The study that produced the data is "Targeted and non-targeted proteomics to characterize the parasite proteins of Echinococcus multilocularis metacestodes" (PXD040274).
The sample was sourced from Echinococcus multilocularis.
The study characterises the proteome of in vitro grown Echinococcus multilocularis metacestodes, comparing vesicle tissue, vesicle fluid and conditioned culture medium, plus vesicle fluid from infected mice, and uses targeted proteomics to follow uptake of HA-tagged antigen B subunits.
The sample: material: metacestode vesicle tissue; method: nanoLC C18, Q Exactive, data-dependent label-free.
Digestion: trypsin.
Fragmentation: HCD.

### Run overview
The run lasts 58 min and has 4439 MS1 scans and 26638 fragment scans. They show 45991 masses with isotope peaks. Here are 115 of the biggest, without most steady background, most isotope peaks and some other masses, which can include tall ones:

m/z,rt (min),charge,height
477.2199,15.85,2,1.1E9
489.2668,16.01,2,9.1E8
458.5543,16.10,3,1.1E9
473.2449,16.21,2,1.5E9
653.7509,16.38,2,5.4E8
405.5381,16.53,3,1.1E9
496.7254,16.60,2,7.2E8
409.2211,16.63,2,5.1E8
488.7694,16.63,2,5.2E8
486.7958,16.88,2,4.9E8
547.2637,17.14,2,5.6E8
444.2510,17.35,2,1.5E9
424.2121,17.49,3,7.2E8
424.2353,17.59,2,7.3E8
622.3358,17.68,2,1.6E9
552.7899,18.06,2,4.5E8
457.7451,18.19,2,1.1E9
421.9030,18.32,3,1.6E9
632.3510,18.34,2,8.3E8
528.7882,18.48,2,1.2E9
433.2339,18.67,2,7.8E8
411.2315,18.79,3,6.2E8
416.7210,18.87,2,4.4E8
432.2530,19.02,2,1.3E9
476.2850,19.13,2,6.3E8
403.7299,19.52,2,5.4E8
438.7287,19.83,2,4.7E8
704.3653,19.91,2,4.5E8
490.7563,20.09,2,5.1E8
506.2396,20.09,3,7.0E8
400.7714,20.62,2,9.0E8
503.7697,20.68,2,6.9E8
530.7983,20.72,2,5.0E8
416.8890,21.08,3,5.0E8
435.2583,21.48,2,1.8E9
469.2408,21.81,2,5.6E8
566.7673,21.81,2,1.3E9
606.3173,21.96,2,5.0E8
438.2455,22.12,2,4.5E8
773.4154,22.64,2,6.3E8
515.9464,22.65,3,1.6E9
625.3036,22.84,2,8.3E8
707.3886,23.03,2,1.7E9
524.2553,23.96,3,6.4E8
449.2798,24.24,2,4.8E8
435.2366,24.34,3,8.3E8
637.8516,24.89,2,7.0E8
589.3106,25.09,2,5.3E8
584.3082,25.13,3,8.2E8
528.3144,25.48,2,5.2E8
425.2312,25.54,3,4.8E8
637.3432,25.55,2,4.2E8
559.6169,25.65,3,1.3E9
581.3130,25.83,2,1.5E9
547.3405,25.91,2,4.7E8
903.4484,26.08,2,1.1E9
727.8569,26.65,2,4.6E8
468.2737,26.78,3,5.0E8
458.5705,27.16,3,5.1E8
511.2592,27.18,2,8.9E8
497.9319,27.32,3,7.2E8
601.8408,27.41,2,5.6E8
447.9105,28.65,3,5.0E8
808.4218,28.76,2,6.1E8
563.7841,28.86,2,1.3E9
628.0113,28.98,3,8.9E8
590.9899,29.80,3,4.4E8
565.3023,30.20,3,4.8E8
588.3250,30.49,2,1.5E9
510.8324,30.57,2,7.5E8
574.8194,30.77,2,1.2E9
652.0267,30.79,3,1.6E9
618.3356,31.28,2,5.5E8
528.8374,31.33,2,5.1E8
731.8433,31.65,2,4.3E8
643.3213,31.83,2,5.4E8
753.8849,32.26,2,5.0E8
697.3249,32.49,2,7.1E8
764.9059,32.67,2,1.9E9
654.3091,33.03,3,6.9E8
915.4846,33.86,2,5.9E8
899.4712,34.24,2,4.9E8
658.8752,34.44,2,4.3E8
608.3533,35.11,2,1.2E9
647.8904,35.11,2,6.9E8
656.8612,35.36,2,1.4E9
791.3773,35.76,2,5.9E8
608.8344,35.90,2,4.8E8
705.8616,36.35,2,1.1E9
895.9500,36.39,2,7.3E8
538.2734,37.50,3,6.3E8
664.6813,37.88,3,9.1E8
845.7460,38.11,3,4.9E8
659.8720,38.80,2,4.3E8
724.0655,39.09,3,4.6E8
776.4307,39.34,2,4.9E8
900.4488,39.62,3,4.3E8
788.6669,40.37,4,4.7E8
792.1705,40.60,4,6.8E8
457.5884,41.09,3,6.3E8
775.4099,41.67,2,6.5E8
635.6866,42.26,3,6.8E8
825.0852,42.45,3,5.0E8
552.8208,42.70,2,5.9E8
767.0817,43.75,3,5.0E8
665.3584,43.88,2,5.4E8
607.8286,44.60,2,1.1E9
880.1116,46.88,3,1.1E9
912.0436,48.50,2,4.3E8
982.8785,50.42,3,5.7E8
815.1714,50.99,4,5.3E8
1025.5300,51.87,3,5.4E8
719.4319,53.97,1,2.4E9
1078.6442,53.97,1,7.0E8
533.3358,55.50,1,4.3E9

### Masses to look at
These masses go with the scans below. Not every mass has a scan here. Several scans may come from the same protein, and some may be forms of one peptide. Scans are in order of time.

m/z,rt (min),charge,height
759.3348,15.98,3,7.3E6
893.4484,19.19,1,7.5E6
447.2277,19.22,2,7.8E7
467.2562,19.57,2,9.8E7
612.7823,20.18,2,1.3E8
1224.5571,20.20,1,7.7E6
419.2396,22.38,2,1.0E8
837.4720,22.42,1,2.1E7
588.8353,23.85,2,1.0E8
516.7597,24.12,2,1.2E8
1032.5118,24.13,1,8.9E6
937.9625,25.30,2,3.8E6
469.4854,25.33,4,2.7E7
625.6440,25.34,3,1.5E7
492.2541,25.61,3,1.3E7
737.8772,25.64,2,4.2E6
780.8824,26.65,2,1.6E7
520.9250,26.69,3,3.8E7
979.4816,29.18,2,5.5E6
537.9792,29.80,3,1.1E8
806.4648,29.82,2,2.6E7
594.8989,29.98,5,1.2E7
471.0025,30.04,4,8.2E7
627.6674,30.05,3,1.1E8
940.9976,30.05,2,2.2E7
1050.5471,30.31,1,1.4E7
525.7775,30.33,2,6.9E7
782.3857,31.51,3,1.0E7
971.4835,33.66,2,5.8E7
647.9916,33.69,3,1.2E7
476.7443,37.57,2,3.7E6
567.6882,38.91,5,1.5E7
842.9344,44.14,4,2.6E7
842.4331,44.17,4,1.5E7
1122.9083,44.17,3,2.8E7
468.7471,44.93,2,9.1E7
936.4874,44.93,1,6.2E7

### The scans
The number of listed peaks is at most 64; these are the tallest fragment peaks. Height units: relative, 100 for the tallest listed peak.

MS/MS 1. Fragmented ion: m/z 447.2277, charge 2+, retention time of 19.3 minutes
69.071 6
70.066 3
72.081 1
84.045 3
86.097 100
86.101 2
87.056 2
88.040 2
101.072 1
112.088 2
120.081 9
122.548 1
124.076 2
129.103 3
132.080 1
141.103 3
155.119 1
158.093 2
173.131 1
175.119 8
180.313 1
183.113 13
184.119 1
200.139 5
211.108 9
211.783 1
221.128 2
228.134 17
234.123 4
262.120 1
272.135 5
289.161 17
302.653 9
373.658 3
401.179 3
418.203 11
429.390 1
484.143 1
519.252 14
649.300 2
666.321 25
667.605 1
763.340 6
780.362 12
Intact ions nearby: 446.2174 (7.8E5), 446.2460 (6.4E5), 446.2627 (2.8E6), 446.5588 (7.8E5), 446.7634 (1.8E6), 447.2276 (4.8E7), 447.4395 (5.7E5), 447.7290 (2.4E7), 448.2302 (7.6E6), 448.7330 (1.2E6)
Peaks accounted for:
84.05 → Imm-E-H2O
86.10 → Imm-L/I
87.06 → Imm-N
112.09 → Imm-R-NH3
120.08 → Imm-F
158.09 → y1-NH3
175.12 → y1
200.14 → a2
211.11 → b2-NH3
228.13 → b2
234.12 → internal NF-CO
262.12 → internal NF
272.14 → y2-NH3
289.16 → y2
401.18 → y3-NH3
418.20 → y3
519.25 → y4
666.32 → y5
763.34 → y6-NH3
780.36 → y6
Candidates, best first:
1) INFTENR, high

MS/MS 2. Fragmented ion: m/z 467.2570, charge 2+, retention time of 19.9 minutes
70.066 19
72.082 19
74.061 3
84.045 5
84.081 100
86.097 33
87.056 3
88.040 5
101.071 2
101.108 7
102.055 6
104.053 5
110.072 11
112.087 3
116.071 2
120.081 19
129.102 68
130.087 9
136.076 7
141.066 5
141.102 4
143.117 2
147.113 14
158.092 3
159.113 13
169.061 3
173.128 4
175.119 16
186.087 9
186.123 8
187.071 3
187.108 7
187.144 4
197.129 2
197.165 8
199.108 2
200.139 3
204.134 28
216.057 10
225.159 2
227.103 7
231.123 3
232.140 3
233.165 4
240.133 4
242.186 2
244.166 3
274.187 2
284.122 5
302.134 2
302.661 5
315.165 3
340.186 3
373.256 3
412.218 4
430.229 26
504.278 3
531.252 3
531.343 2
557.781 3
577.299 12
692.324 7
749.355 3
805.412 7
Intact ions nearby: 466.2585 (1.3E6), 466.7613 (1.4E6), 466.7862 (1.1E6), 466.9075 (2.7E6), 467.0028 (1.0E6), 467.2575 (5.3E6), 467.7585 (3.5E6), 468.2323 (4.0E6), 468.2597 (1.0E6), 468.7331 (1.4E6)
Peaks accounted for:
70.07 → Imm-P
84.05 → Imm-E-H2O
84.08 → Imm-K-NH3
86.10 → Imm-L/I
88.04 → Imm-D
101.11 → a1
102.06 → Imm-E
120.08 → Imm-F
129.10 → y1-H2O
130.09 → y1-NH3
147.11 → y1
186.12 → y2-H2O
187.11 → y2-NH3
204.13 → y2
225.16 → b2-NH3
242.19 → b2
284.12 → internal PEG
315.17 → y3-H2O
340.19 → b3-NH3
412.22 → y4-H2O
430.23 → y4
504.28 → b4
577.30 → y5
692.32 → y6
805.41 → y7
Candidates, best first:
1) KLDFPEGK, high

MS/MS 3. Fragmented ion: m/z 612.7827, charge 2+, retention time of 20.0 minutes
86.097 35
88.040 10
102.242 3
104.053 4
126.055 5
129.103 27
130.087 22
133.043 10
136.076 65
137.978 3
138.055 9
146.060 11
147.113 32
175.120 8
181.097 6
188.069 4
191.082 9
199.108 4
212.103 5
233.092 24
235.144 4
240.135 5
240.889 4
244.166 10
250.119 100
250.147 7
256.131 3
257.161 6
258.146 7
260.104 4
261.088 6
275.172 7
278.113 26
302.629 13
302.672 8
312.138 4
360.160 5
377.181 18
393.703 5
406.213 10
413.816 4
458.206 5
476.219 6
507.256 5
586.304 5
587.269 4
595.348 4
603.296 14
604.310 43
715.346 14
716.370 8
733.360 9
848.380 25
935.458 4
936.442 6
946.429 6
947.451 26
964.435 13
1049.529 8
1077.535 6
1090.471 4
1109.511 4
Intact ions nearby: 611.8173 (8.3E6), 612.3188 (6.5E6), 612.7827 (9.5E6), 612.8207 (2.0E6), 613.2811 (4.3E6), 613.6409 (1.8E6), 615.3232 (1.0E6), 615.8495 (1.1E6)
Peaks accounted for:
88.04 → Imm-D
104.05 → Imm-M
129.10 → y1-H2O
130.09 → y1-NH3
136.08 → Imm-Y
147.11 → y1
181.10 → internal PT-H2O
199.11 → internal PT
250.12 → a2
257.16 → y2-H2O
258.15 → y2-NH3
260.10 → b2-H2O
261.09 → b2-NH3
275.17 → y2
278.11 → b2
360.16 → b3-NH3
377.18 → b3
406.21 → y3
458.21 → internal PTMQ
507.26 → y4
586.30 → y5-H2O
604.31 → y5
715.35 → y6-H2O
733.36 → y6
848.38 → y7
947.45 → y8
Candidates, best first:
1) NYVDEPTMQK, high

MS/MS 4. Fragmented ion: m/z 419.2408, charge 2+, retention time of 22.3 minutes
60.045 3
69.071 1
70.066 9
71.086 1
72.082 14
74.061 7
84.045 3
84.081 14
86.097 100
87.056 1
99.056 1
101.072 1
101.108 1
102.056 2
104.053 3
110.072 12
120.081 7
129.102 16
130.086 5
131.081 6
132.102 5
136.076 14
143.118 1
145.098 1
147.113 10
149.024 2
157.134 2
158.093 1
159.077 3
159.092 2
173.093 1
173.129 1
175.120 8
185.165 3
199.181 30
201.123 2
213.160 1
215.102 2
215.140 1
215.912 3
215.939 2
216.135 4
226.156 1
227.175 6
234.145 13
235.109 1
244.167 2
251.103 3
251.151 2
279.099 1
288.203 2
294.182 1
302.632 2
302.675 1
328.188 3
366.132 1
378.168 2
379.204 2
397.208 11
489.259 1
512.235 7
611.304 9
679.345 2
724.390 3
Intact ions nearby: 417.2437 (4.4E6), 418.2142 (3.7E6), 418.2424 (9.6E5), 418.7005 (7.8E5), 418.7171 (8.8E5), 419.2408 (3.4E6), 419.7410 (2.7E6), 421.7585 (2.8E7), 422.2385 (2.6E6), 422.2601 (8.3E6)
Peaks accounted for:
60.05 → Imm-S
72.08 → Imm-V
84.08 → Imm-K-NH3
86.10 → Imm-L/I
101.11 → Imm-K
129.10 → y1-H2O
130.09 → y1-NH3
136.08 → Imm-Y
147.11 → y1
185.17 → internal LV-CO
199.18 → a2
213.16 → internal LV
215.10 → internal VD
216.14 → y2-H2O
227.18 → b2
234.15 → y2
251.10 → internal YS
279.10 → internal DY
328.19 → internal LVD
366.13 → internal DYS
378.17 → internal VDY
397.21 → y3
512.24 → y4
611.30 → y5
724.39 → y6
Candidates, best first:
1) LLVDYSK, high

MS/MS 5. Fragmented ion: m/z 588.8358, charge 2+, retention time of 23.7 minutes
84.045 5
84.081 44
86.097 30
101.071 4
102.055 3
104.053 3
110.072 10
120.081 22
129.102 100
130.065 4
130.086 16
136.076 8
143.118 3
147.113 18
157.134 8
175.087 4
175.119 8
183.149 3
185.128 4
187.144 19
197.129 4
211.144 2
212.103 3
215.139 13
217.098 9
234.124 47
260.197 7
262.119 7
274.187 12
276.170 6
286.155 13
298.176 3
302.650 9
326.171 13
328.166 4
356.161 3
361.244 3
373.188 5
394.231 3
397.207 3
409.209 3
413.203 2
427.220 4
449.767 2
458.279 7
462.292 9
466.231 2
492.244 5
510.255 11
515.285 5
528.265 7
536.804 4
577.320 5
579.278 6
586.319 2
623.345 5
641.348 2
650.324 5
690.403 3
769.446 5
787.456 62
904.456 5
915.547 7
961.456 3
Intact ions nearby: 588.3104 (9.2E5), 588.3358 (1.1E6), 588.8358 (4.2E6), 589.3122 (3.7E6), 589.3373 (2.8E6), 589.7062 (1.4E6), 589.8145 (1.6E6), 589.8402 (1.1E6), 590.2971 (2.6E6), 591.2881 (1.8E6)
Peaks accounted for:
84.08 → Imm-K-NH3
86.10 → Imm-L/I
120.08 → Imm-F
129.10 → y1-H2O
130.09 → y1-NH3
147.11 → y1
234.12 → a2
260.20 → y2
262.12 → b2
326.17 → internal PLD
361.24 → y3
373.19 → b3-NH3
394.23 → y7++
427.22 → internal PLDT
449.77 → y8-NH3++
458.28 → y8++
462.29 → y4
528.27 → internal PLDTT
577.32 → y5
641.35 → internal PLDTTI
690.40 → y6
769.45 → y7-H2O
787.46 → y7
915.55 → y8
Candidates, best first:
1) NFKPLDTTIK, high

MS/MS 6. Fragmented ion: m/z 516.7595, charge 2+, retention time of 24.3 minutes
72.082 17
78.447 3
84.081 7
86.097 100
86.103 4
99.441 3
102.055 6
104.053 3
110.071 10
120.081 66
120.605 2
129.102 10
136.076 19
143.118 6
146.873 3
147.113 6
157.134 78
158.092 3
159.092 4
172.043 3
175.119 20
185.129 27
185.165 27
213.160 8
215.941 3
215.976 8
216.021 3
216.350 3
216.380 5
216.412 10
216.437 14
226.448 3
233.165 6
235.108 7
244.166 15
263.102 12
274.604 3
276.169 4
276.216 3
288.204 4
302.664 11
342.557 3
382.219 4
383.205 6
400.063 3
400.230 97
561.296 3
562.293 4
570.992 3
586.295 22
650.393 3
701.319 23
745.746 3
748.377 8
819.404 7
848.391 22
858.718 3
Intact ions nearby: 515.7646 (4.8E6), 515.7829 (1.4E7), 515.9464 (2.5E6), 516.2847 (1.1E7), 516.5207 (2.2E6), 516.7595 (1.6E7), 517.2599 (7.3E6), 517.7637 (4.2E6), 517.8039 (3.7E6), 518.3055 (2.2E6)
Peaks accounted for:
86.10 → Imm-L/I
120.08 → Imm-F
157.13 → a2
158.09 → y1-NH3
175.12 → y1
185.13 → b2
235.11 → internal FD-CO
263.10 → internal FD
382.22 → y3-H2O
383.21 → y3-NH3
400.23 → y3
586.30 → y5
701.32 → y6
848.39 → y7
Candidates, best first:
1) ALFDADPQR, high

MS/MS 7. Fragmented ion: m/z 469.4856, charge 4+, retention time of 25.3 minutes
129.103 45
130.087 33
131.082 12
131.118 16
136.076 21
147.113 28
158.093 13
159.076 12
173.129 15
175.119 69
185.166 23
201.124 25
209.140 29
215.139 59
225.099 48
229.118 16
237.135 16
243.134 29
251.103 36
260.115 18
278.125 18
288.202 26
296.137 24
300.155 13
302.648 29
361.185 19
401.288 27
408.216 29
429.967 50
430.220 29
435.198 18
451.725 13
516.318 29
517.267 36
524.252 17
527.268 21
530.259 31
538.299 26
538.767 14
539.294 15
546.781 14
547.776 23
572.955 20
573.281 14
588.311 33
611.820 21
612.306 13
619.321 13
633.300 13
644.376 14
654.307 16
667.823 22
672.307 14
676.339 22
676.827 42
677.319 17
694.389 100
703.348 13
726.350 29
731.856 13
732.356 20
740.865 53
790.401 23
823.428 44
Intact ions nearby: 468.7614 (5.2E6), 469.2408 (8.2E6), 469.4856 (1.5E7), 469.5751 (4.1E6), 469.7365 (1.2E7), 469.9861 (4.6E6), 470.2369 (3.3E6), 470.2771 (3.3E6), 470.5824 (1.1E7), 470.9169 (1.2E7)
Peaks accounted for:
129.10 → y1-H2O
130.09 → y1-NH3
131.08 → a2
147.11 → y1
159.08 → b2
278.13 → b3-H2O
296.14 → b3
408.22 → y10+++
429.97 → y14++++
430.22 → y14++++ isotope
451.73 → y15++++
524.25 → b5
527.27 → y13+++
572.96 → y14+++
611.82 → y10++
619.32 → y5-NH3
667.82 → y11-NH3++
676.34 → y11++
731.86 → y12-H2O++
732.36 → y12-NH3++
740.87 → y12++
790.40 → y13++
Candidates, best first:
1) ASHVEELRDAMFRGEK, fairly high

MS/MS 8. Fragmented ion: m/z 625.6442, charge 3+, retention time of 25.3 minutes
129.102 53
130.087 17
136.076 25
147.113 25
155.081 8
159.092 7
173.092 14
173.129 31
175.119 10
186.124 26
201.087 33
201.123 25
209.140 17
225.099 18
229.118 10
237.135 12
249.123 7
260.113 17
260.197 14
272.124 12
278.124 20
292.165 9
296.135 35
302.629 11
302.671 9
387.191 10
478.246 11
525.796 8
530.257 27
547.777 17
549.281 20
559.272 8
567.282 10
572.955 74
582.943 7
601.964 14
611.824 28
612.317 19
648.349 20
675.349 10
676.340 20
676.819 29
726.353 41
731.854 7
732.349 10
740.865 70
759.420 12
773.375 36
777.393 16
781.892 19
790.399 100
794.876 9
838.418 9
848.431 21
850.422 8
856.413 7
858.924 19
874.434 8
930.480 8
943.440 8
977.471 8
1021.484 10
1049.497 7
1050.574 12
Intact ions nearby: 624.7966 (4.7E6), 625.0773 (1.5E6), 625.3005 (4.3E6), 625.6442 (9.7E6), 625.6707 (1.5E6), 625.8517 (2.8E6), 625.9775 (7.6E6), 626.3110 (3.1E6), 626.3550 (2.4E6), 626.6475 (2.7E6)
The same neutral mass as scan 7, in a different charge state and at about the same time. Shared peaks include that scan's b3, y1, y10++, y11++, y12++, y13++ and y14+++.
Peaks accounted for:
129.10 → y1-H2O
130.09 → y1-NH3
147.11 → y1
278.12 → b3-H2O
296.14 → b3
572.96 → y14+++
601.96 → y15+++
611.82 → y10++
676.34 → y11++
731.85 → y12-H2O++
732.35 → y12-NH3++
740.87 → y12++
781.89 → y13-NH3++
790.40 → y13++
838.42 → y7
850.42 → y14-NH3++
858.92 → y14++
Candidates, best first:
1) ASHVEELRDAMFRGEK, fairly high

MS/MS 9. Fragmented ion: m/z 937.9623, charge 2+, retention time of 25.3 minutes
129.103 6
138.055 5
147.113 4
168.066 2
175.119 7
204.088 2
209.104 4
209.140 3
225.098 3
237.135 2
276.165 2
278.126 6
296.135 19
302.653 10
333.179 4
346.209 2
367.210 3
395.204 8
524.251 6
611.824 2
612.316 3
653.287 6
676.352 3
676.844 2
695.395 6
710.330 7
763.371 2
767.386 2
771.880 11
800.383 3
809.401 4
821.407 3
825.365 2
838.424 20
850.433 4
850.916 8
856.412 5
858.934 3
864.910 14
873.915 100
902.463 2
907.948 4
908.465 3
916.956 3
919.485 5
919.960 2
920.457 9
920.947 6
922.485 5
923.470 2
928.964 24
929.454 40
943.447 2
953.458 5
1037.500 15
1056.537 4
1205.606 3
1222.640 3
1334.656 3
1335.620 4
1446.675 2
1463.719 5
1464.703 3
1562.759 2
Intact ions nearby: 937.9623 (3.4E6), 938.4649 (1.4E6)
Same neutral mass as scan 8, at another charge and at about the same time. Recurring here: that scan's b3, y1, y7, y10++, y11++ and y14++.
Peaks accounted for:
129.10 → y1-H2O
147.11 → y1
209.14 → internal HV-CO
225.10 → internal SH
237.14 → internal HV
278.13 → b3-H2O
296.14 → b3
333.18 → y3
367.21 → a4
395.20 → b4
524.25 → b5
611.82 → y10++
653.29 → b6
676.35 → y11++
763.37 → b13-NH3++
767.39 → y6
771.88 → b13++
800.38 → b14++
821.41 → y7-NH3
838.42 → y7
856.41 → b15-NH3++
858.93 → y14++
864.91 → b15++
922.49 → b8
928.96 → parent-H2O++
929.45 → parent-NH3++
953.46 → y8
1037.50 → b9
1205.61 → y10-NH3
1222.64 → y10
1334.66 → y11-NH3
1463.72 → y12-NH3
1562.76 → y13-NH3
Candidates, best first:
1) ASHVEELRDAMFRGEK, high

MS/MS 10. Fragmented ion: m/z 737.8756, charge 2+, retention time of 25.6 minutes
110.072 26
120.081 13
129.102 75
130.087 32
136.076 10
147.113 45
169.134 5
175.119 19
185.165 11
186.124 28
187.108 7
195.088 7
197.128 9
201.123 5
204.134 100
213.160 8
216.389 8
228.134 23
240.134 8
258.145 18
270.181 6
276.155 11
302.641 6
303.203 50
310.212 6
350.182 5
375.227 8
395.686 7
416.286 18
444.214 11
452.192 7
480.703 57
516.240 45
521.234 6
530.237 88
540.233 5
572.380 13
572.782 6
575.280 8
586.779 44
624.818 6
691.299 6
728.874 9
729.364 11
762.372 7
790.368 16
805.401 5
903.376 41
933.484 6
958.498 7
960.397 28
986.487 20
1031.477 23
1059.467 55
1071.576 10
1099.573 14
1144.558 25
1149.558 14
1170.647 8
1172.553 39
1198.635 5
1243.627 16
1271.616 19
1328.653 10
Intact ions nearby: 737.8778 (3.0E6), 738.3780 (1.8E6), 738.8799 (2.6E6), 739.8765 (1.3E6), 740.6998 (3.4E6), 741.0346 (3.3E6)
Peaks accounted for:
110.07 → Imm-H
120.08 → Imm-F
129.10 → y1-H2O
130.09 → y1-NH3
147.11 → y1
185.17 → internal VL-CO
186.12 → y2-H2O
187.11 → y2-NH3
204.13 → y2
213.16 → internal VL
270.18 → internal GVL
303.20 → y3
416.29 → y4
452.19 → b7++
480.70 → b8++
521.23 → b9-H2O++
530.24 → b9++
540.23 → b4
572.38 → y6
586.78 → b10++
728.87 → parent-H2O++
729.36 → parent-NH3++
903.38 → b7
960.40 → b8
1031.48 → a9
1059.47 → b9
1144.56 → a10
1172.55 → b10
1243.63 → a11
1271.62 → b11
1328.65 → b12
Candidates, best first:
1) HMRDFTDGVLVGK, high

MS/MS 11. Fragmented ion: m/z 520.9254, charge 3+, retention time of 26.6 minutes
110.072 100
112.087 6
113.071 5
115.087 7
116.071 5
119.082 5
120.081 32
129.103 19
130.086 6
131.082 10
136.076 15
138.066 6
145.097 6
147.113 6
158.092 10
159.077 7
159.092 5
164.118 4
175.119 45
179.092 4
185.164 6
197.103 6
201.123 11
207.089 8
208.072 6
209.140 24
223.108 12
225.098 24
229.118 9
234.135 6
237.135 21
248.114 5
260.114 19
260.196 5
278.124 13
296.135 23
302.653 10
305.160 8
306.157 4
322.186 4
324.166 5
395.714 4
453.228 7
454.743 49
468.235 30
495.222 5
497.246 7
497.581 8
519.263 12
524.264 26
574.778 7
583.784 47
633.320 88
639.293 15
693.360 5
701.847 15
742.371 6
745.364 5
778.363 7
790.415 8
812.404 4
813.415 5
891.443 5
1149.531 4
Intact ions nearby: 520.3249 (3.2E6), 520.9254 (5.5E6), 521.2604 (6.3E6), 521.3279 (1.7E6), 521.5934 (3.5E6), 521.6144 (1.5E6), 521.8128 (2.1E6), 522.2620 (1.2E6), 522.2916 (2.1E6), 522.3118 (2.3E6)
Compared with scan 9, the neutral mass is about 314.16 Da lighter. Recurring here: that scan's b3. Shifted by that mass, divided by the ion's charge: that scan's y6 to 453.23 (y3 here), y7 to 524.26 (y4 here), y8 to 639.29 (y5 here), y10++ to 454.74 (y7++ here), y14++ to 701.85 (y11++ here).
Peaks accounted for:
110.07 → Imm-H
112.09 → Imm-R-NH3
120.08 → Imm-F
131.08 → a2
158.09 → y1-NH3
159.08 → b2
175.12 → y1
197.10 → internal SH-CO
201.12 → internal VE-CO
207.09 → internal SH-H2O
209.14 → internal HV-CO
225.10 → internal SH
229.12 → internal VE
237.14 → internal HV
278.12 → b3-H2O
296.14 → b3
305.16 → y2-NH3
306.16 → internal SHV-H2O
322.19 → y2
324.17 → internal SHV
453.23 → y3
454.74 → y7++
468.24 → y11+++
495.22 → internal HVEE
497.25 → y12+++
497.58 → y12+++ isotope
524.26 → y4
574.78 → y9-H2O++
583.78 → y9++
633.32 → y10++
639.29 → y5
701.85 → y11++
745.36 → y12++
778.36 → y6-NH3
891.44 → y7-NH3
1149.53 → y9-NH3
Candidates, best first:
1) ASHVEELRDAMFR, high

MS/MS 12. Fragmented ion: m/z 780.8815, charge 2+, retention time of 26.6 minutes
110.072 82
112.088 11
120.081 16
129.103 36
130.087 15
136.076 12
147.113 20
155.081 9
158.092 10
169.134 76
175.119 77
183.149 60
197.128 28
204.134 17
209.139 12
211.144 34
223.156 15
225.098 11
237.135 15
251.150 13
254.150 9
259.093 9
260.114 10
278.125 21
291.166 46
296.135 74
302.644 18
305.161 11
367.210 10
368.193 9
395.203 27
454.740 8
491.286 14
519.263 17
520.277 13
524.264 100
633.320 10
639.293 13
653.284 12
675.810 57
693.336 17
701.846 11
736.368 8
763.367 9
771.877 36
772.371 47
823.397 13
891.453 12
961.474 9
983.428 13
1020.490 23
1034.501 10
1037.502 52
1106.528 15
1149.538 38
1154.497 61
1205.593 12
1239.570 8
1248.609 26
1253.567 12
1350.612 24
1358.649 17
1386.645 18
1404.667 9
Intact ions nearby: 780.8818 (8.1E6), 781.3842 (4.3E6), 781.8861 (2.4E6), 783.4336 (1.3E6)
The same neutral mass as scan 11, in a different charge state and at about the same time. Shared peaks include scan 11's b3, y1, y4, y5, y7++, y10++ and y11++.
Peaks accounted for:
110.07 → Imm-H
112.09 → Imm-R-NH3
120.08 → Imm-F
158.09 → y1-NH3
175.12 → y1
209.14 → internal HV-CO
225.10 → internal SH
237.14 → internal HV
259.09 → internal EE
278.13 → b3-H2O
296.14 → b3
305.16 → y2-NH3
367.21 → a4
395.20 → b4
454.74 → y7++
524.26 → y4
633.32 → y10++
639.29 → y5
653.28 → b6
693.34 → y11-NH3++
701.85 → y11++
736.37 → y12-H2O++
771.88 → parent-H2O++
772.37 → parent-NH3++
891.45 → y7-NH3
1037.50 → b9
1149.54 → y9-NH3
1239.57 → b11
1248.61 → y10-NH3
1358.65 → a12
1386.65 → b12
Candidates, best first:
1) ASHVEELRDAMFR, high

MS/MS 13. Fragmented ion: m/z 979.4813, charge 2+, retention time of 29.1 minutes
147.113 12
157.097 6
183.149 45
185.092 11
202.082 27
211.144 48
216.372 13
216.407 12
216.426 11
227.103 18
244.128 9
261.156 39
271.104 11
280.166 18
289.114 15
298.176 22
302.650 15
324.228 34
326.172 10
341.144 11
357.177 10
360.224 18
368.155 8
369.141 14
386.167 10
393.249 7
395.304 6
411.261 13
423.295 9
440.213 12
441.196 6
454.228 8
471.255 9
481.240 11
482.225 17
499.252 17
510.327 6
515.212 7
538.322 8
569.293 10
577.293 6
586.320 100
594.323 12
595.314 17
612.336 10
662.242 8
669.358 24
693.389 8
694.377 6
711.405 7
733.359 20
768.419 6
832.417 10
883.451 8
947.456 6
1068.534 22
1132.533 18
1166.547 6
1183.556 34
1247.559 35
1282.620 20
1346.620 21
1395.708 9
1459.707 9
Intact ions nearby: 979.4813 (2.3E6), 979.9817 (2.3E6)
Peaks accounted for:
147.11 → y1
157.10 → internal SP-CO
183.15 → internal PI-CO
185.09 → internal SP
202.08 → b2
211.14 → internal PI
227.10 → internal PE
244.13 → y2-NH3
261.16 → y2
271.10 → b3-H2O
280.17 → internal SPI-H2O
289.11 → b3
298.18 → internal SPI
324.23 → internal PIL
326.17 → internal PEV
360.22 → y3
368.16 → b4-H2O
369.14 → b4-NH3
386.17 → b4
411.26 → internal SPIL
423.30 → internal PILV
440.21 → internal PEVN
471.26 → y4-H2O
481.24 → b5-H2O
482.23 → b5-NH3
499.25 → b5
538.32 → internal PILVD
569.29 → y5-NH3
586.32 → y5
594.32 → b6-H2O
595.31 → b6-NH3
612.34 → b6
669.36 → y6-CH4SO
693.39 → b7-H2O
694.38 → b7-NH3
711.41 → b7
733.36 → y6
832.42 → y7
883.45 → b9
947.46 → y8
1068.53 → y10-CH4SO
1132.53 → y10
1183.56 → y11-CH4SO
1247.56 → y11
1282.62 → y12-CH4SO
1346.62 → y12
1395.71 → y13-CH4SO
1459.71 → y13
Candidates, best first:
1) SNSPILVDGQDVM[Oxidation]PEVNK, high

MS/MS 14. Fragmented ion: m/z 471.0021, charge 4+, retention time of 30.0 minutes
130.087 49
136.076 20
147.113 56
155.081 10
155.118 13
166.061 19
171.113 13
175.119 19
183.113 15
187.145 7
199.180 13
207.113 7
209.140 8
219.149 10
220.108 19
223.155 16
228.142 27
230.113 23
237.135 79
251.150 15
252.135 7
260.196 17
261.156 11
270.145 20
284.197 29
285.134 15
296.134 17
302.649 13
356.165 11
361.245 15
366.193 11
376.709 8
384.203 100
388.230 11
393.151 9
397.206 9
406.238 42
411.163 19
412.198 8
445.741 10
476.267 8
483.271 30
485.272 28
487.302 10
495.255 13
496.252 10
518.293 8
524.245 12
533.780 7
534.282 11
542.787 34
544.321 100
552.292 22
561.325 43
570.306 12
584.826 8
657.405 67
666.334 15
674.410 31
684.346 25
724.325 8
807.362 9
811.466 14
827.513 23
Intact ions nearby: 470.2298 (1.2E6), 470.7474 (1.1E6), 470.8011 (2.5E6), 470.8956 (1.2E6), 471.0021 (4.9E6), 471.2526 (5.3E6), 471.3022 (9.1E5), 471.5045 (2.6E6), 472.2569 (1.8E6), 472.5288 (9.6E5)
Peaks accounted for:
130.09 → y1-NH3
147.11 → y1
209.14 → a2
223.16 → internal HI-CO
237.14 → b2
251.15 → internal HI
260.20 → y2
285.13 → internal HF
296.13 → internal GTH
361.25 → y3
366.19 → b3-H2O
384.20 → b3
406.24 → y7++
411.16 → internal DGTH
476.27 → y9-H2O++
483.27 → b4
485.27 → y9++
533.78 → y10-H2O++
542.79 → y10++
552.29 → b5-H2O
561.33 → y5
570.31 → b5
666.33 → b6-H2O
674.41 → y6
684.35 → b6
811.47 → y7
Candidates, best first:
1) VHFVSNIDGTHIAETLK, high

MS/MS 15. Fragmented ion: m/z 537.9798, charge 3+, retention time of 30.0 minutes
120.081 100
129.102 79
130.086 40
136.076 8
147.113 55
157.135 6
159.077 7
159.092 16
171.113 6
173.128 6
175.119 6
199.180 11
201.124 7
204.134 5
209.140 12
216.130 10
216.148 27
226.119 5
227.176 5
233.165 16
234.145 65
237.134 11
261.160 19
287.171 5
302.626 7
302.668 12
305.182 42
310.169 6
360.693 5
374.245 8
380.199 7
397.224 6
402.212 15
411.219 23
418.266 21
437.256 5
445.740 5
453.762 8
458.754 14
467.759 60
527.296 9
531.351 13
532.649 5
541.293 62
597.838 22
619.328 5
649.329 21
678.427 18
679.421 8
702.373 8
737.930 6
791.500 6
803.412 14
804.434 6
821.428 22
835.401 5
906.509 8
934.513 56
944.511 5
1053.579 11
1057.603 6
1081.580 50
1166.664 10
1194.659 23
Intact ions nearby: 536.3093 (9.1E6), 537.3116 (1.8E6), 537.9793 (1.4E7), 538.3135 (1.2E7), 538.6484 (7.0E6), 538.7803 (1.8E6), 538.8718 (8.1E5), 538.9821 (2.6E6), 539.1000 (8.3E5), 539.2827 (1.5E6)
Peaks accounted for:
120.08 → Imm-F
129.10 → y1-H2O
130.09 → y1-NH3
147.11 → y1
159.08 → internal AS
199.18 → internal II-CO
201.12 → y4-NH3++
209.14 → a2
227.18 → internal II
233.17 → internal LF-CO
234.15 → y2
237.13 → b2
261.16 → internal LF
287.17 → y3-H2O
305.18 → y3
310.17 → b5++
360.69 → b6++
374.25 → internal LFI
402.21 → b7-H2O++
411.22 → b7++
418.27 → y4
458.75 → b8-H2O++
467.76 → b8++
531.35 → y5
541.29 → b9++
597.84 → b10++
619.33 → b5
702.37 → b6-H2O
737.93 → y13++
791.50 → y7
803.41 → b7-H2O
821.43 → b7
934.51 → b8
1053.58 → a9
1081.58 → b9
1166.66 → a10
1194.66 → b10
Candidates, best first:
1) HVRPETTLFIIASK, high

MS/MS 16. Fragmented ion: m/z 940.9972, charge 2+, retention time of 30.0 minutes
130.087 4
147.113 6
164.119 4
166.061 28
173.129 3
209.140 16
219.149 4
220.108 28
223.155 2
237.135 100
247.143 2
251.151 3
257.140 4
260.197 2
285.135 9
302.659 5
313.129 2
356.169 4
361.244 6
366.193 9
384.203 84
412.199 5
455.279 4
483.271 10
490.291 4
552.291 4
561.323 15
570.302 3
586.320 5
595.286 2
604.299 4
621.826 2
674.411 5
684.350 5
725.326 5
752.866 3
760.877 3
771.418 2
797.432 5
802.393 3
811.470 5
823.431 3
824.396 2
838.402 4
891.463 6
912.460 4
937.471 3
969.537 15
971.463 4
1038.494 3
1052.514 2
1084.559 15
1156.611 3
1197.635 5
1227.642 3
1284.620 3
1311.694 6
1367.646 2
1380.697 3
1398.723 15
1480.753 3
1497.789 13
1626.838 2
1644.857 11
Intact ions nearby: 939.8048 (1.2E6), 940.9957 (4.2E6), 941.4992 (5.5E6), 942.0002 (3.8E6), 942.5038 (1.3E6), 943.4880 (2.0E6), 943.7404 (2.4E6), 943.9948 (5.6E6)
The same neutral mass as scan 14, in a different charge state and at about the same time. Shared peaks include that scan's b5, b6, y1, y2, y3, y5, y6 and y7.
Peaks accounted for:
130.09 → y1-NH3
147.11 → y1
209.14 → a2
219.15 → internal FV-CO
223.16 → internal HI-CO
237.14 → b2
247.14 → internal FV
251.15 → internal HI
257.14 → internal HF-CO
260.20 → y2
285.14 → internal HF
361.24 → y3
366.19 → b3-H2O
384.20 → b3
455.28 → a4
483.27 → b4
490.29 → y4
552.29 → b5-H2O
561.32 → y5
570.30 → b5
595.29 → b11-H2O++
604.30 → b11++
674.41 → y6
684.35 → b6
760.88 → b14++
797.43 → b7
802.39 → b15-H2O++
811.47 → y7
891.46 → y16++
912.46 → b8
969.54 → y9
1052.51 → b10-H2O
1084.56 → y10
1197.64 → y11
1311.69 → y12
1380.70 → y13-H2O
1398.72 → y13
1480.75 → y14-NH3
1497.79 → y14
1626.84 → y15-H2O
1644.86 → y15
Candidates, best first:
1) VHFVSNIDGTHIAETLK, high

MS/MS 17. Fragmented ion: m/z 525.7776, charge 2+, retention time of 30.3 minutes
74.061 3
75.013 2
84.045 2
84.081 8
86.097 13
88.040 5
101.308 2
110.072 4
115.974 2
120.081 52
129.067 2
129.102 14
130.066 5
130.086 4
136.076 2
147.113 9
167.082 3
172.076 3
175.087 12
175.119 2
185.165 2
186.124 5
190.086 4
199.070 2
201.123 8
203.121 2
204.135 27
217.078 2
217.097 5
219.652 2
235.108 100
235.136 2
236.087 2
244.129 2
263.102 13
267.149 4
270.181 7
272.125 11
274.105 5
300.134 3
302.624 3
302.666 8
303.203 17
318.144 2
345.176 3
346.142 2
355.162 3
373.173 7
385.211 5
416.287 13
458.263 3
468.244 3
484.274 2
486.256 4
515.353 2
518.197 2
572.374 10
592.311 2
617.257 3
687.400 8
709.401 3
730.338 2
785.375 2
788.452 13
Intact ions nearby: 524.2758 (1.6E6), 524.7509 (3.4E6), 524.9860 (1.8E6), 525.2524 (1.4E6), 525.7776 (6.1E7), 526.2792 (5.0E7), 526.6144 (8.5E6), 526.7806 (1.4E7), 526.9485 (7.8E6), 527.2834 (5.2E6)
Relative to scan 10, this peptide measures about 424.20 Da lighter. Recurring here: scan 10's y1, y2, y3, y4 and y6.
Peaks accounted for:
74.06 → Imm-T
84.08 → Imm-K-NH3
86.10 → Imm-L/I
88.04 → a1
120.08 → Imm-F
129.10 → y1-H2O
130.09 → y1-NH3
147.11 → y1
186.12 → y2-H2O
204.14 → y2
235.11 → a2
263.10 → b2
270.18 → internal GVL
272.13 → internal DGV
274.11 → internal TDG
303.20 → y3
346.14 → b3-H2O
373.17 → internal TDGV
385.21 → internal DGVL
416.29 → y4
515.35 → y5
572.37 → y6
617.26 → b6-H2O
687.40 → y7
730.34 → b7-H2O
788.45 → y8
Candidates, best first:
1) DFTDGVLVGK, high

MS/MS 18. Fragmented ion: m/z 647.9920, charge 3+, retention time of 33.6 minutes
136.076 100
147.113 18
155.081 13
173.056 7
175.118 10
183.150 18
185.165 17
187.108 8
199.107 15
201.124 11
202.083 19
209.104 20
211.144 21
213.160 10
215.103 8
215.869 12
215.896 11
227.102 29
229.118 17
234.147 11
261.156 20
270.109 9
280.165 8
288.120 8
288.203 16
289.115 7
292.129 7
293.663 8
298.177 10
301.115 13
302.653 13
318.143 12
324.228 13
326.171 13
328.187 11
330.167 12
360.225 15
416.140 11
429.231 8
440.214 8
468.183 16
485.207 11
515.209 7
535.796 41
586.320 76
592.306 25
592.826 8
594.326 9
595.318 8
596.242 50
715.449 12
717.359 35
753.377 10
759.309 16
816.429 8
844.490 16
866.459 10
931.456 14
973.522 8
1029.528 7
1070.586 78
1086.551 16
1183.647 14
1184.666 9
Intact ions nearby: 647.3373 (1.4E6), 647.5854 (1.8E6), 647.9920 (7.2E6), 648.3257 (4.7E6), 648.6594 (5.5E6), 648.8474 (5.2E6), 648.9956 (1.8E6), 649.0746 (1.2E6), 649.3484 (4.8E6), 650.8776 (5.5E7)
Relative to scan 13, this peptide measures about 15.99 Da lighter. Shared peaks include that scan's b2, b3, y1, y2, y3 and y5. Moved by the same mass: scan 13's y6 to 717.36, y7 to 816.43, y8 to 931.46.
Peaks accounted for:
147.11 → y1
202.08 → b2
261.16 → y2
280.17 → internal SPI-H2O
289.12 → b3
293.66 → y5++
298.18 → internal SPI
301.12 → internal DGQ
324.23 → internal PIL
326.17 → internal PEV
328.19 → internal LVD
360.23 → y3
416.14 → internal DGQD
440.21 → internal PEVN
586.32 → y5
594.33 → b6-H2O
717.36 → y6
816.43 → y7
931.46 → y8
Candidates, best first:
1) SNSPILVDGQDVMPEVNK, high

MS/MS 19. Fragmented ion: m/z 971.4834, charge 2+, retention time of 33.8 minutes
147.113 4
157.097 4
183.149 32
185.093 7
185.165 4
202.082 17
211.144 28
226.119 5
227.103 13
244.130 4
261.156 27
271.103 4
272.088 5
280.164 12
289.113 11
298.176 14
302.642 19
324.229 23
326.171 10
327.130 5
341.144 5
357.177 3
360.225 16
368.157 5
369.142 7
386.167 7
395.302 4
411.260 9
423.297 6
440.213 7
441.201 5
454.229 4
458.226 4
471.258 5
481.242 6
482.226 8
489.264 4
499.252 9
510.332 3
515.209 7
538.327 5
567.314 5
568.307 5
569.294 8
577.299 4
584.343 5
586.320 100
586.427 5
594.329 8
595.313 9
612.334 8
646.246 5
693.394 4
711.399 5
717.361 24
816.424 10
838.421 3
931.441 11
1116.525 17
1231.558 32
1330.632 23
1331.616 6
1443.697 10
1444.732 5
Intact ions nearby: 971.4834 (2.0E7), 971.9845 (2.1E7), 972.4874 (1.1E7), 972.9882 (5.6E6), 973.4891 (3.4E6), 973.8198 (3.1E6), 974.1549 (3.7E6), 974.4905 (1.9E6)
The same neutral mass as scan 18, in a different charge state and at about the same time. Shared peaks include scan 18's b3, y1, y2, y3, y5, y6, y7 and y8.
Peaks accounted for:
147.11 → y1
157.10 → internal SP-CO
183.15 → internal PI-CO
185.09 → internal SP
202.08 → b2
211.14 → internal PI
227.10 → internal PE
244.13 → y2-NH3
261.16 → y2
271.10 → b3-H2O
272.09 → b3-NH3
280.16 → internal SPI-H2O
289.11 → b3
298.18 → internal SPI
324.23 → internal PIL
326.17 → internal PEV
360.23 → y3
368.16 → b4-H2O
369.14 → b4-NH3
386.17 → b4
411.26 → internal SPIL
423.30 → internal PILV
440.21 → internal PEVN
471.26 → y4-H2O
481.24 → b5-H2O
482.23 → b5-NH3
489.26 → y4
499.25 → b5
568.31 → y5-H2O
569.29 → y5-NH3
584.34 → a6
586.32 → y5
594.33 → b6-H2O
595.31 → b6-NH3
612.33 → b6
693.39 → b7-H2O
711.40 → b7
717.36 → y6
816.42 → y7
931.44 → y8
1116.53 → y10
1231.56 → y11
1330.63 → y12
1443.70 → y13
Candidates, best first:
1) SNSPILVDGQDVMPEVNK, high

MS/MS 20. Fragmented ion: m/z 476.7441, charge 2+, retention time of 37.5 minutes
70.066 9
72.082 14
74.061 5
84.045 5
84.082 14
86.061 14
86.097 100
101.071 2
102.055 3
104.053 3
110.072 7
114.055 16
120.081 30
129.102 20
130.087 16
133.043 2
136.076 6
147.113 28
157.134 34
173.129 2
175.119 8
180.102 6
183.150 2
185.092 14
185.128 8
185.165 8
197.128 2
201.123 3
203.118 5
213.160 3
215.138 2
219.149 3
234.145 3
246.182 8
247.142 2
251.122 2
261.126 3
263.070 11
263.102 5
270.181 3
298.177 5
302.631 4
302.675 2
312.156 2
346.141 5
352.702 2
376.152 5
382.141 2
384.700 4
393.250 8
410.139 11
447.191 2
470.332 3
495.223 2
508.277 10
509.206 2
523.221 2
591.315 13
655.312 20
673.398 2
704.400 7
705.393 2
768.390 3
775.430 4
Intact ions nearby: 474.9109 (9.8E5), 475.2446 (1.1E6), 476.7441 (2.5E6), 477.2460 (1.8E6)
Peaks accounted for:
72.08 → Imm-V
84.08 → Imm-K-NH3
86.06 → a1
86.10 → Imm-L/I
104.05 → Imm-M
114.06 → b1
120.08 → Imm-F
129.10 → y1-H2O
130.09 → y1-NH3
147.11 → y1
157.13 → internal AL-CO
185.09 → b2
185.13 → internal AL
246.18 → y2
261.13 → internal LM[Oxidation]
263.07 → internal M[Oxidation]D
263.10 → internal DF
270.18 → a3
298.18 → b3
352.70 → y6-CH4SO++
376.15 → internal LM[Oxidation]D
384.70 → y6++
393.25 → y3
410.14 → internal M[Oxidation]DF
447.19 → internal ALM[Oxidation]D
508.28 → y4
509.21 → internal M[Oxidation]DFV
523.22 → internal LM[Oxidation]DF
591.32 → y5-CH4SO
655.31 → y5
704.40 → y6-CH4SO
768.39 → y6
Candidates, best first:
1) [Acetyl]-AALM[Oxidation]DFVK, high

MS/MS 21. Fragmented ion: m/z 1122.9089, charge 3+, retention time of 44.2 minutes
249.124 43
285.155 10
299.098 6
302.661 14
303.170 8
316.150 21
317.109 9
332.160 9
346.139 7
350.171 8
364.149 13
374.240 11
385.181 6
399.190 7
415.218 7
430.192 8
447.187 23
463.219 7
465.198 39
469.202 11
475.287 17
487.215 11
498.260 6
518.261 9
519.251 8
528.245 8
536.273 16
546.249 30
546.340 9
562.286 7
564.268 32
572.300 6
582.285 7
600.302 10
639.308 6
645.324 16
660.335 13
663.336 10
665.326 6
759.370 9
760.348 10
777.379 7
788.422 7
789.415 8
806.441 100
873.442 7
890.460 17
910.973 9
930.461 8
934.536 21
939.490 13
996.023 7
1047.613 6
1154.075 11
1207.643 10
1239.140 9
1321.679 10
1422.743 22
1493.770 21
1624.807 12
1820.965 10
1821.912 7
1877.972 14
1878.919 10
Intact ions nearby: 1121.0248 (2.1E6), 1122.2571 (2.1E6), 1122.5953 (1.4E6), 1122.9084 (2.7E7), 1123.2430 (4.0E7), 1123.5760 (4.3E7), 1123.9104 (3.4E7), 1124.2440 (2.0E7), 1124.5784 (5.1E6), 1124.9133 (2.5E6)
Peaks accounted for:
249.12 → b2
285.16 → internal NIG
316.15 → internal TDV
317.11 → internal GGSD
332.16 → b3-H2O
346.14 → internal FTD-H2O
350.17 → b3
364.15 → internal FTD
374.24 → y3
415.22 → internal TDVV
447.19 → b4-H2O
463.22 → internal FTDV
465.20 → b4
475.29 → y4
536.27 → a5
546.25 → b5-H2O
564.27 → b5
645.32 → b6-H2O
660.34 → internal PYATNL
663.34 → b6
759.37 → b7-H2O
760.35 → b7-NH3
777.38 → b7
788.42 → y7-H2O
789.42 → y7-NH3
806.44 → y7
873.44 → b8-NH3
890.46 → b8
910.97 → y16++
930.46 → b9-NH3
934.54 → y8
939.49 → y17++
996.02 → y18++
1047.61 → y9
1154.08 → y22++
1207.64 → y10
1239.14 → y24++
1321.68 → y11
1422.74 → y12
1493.77 → y13
1624.81 → y14
1877.97 → y17
Candidates, best first:
1) TFTDVVNIGIGGSDLGPVMATNC[Carbamidomethyl]LKPYATNLK, high

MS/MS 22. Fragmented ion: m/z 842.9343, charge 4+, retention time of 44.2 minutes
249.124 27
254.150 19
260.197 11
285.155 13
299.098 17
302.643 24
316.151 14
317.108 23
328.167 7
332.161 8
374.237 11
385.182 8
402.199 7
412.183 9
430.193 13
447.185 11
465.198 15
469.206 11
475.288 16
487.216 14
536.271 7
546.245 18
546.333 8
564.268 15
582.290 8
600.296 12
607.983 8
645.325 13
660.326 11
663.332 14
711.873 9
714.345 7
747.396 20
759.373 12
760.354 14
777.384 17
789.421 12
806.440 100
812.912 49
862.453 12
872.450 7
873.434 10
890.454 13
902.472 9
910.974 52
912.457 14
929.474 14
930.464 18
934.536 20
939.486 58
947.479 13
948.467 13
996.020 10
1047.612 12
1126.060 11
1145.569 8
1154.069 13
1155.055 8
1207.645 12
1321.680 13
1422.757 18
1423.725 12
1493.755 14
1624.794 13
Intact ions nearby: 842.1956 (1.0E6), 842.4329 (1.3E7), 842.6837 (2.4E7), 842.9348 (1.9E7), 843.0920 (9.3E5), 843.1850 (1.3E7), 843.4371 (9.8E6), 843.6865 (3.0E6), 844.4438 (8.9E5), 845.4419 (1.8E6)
Peaks accounted for:
249.12 → b2
254.15 → internal GPV
260.20 → y2
285.16 → internal NIG
316.15 → internal TDV
317.11 → internal GGSD
328.17 → internal PVM
332.16 → b3-H2O
374.24 → y3
447.19 → b4-H2O
465.20 → b4
475.29 → y4
536.27 → a5
546.33 → y5
564.27 → b5
645.33 → b6-H2O
663.33 → b6
711.87 → y12++
747.40 → y13++
759.37 → b7-H2O
760.35 → b7-NH3
777.38 → b7
789.42 → y7-NH3
806.44 → y7
812.91 → y14++
862.45 → y15++
872.45 → b8-H2O
873.43 → b8-NH3
890.45 → b8
902.47 → y16-NH3++
910.97 → y16++
929.47 → b9-H2O
930.46 → b9-NH3
934.54 → y8
939.49 → y17++
947.48 → b9
996.02 → y18++
1047.61 → y9
1145.57 → y22-NH3++
1154.07 → y22++
1207.65 → y10
1321.68 → y11
1422.76 → y12
1493.76 → y13
1624.79 → y14
Candidates, best first:
1) TFTDVVNIGIGGSDLGPVMATNC[Carbamidomethyl]LKPYATNLK as its M+2 isotope, high

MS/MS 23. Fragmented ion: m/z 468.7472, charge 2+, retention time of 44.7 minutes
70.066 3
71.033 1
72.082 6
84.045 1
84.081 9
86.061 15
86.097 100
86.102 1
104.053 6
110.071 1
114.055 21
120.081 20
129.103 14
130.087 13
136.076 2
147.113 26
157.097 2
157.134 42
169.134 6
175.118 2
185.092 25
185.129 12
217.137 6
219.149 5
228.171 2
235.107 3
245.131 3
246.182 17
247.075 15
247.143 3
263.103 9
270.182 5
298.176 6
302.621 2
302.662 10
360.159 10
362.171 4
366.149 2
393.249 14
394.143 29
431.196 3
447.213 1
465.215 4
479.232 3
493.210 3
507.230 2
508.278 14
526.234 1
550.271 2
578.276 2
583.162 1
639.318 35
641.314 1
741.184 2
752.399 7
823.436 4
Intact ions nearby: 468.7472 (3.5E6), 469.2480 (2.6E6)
Compared with scan 20, this peptide measures about 15.99 Da lighter. The peaks in common include that scan's b1, b2, b3, y1, y2, y3 and y4. Moved by the same mass: that scan's y5 to 639.32, y6 to 752.40.
Peaks accounted for:
72.08 → Imm-V
84.08 → Imm-K-NH3
86.06 → a1
86.10 → Imm-L/I
104.05 → Imm-M
114.06 → b1
120.08 → Imm-F
129.10 → y1-H2O
130.09 → y1-NH3
147.11 → y1
157.10 → a2
157.13 → internal AL-CO
185.09 → b2
185.13 → internal AL
217.14 → internal LM-CO
219.15 → internal FV-CO
228.17 → y2-H2O
235.11 → internal DF-CO
245.13 → internal LM
246.18 → y2
247.08 → internal MD
247.14 → internal FV
263.10 → internal DF
270.18 → a3
298.18 → b3
360.16 → internal LMD
362.17 → internal DFV
393.25 → y3
394.14 → internal MDF
431.20 → internal ALMD
493.21 → internal MDFV
507.23 → internal LMDF
508.28 → y4
526.23 → b5-H2O
639.32 → y5
752.40 → y6
823.44 → y7
Candidates, best first:
1) [Acetyl]-AALMDFVK, high

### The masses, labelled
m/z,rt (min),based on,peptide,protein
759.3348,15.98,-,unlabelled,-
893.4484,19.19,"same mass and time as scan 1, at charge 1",INFTENR,PGI
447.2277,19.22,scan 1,INFTENR,PGI
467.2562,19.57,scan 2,KLDFPEGK,PGI
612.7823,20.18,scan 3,NYVDEPTMQK,PGI
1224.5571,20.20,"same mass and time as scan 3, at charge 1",NYVDEPTMQK,PGI
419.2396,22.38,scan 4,LLVDYSK,PGI
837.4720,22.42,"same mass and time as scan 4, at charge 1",LLVDYSK,PGI
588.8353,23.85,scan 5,NFKPLDTTIK,PGI
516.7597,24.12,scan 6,ALFDADPQR,PGI
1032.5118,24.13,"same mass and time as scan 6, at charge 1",ALFDADPQR,PGI
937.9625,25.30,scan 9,ASHVEELRDAMFRGEK,PGI
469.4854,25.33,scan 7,ASHVEELRDAMFRGEK,PGI
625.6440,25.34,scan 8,ASHVEELRDAMFRGEK,PGI
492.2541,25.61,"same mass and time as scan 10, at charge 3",HMRDFTDGVLVGK,PGI
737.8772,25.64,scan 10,HMRDFTDGVLVGK,PGI
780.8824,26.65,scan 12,ASHVEELRDAMFR,PGI
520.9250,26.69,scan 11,ASHVEELRDAMFR,PGI
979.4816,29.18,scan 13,SNSPILVDGQDVM[Oxidation]PEVNK,PGI
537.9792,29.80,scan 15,HVRPETTLFIIASK,PGI
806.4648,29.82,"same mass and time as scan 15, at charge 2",HVRPETTLFIIASK,PGI
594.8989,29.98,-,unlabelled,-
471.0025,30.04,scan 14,VHFVSNIDGTHIAETLK,PGI
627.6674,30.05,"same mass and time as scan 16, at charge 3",VHFVSNIDGTHIAETLK,PGI
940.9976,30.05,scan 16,VHFVSNIDGTHIAETLK,PGI
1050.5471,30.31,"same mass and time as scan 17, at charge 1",DFTDGVLVGK,PGI
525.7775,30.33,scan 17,DFTDGVLVGK,PGI
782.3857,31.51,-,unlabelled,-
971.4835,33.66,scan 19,SNSPILVDGQDVMPEVNK,PGI
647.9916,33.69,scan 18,SNSPILVDGQDVMPEVNK,PGI
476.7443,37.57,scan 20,[Acetyl]-AALM[Oxidation]DFVK,PGI
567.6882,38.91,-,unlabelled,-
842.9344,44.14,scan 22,TFTDVVNIGIGGSDLGPVMATNC[Carbamidomethyl]LKPYATNLK as its M+2 isotope,PGI
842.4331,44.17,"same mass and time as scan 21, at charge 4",TFTDVVNIGIGGSDLGPVMATNC[Carbamidomethyl]LKPYATNLK,PGI
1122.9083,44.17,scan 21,TFTDVVNIGIGGSDLGPVMATNC[Carbamidomethyl]LKPYATNLK,PGI
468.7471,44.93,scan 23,[Acetyl]-AALMDFVK,PGI
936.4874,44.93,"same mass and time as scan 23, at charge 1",[Acetyl]-AALMDFVK,PGI

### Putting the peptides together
- Scans 1, 2, 3, 4, 5, 6, 7, 8, 9, 10, 11, 12, 13, 14, 15, 16, 17, 18, 19, 20, 21, 22 and 23: 15 peptides of Glucose-6-phosphate isomerase (PGI, A7LKP5). These scans cover residues 2-28, 35-59, 66-88, 99-116, 120-132 and 140-202 of its 547 residues.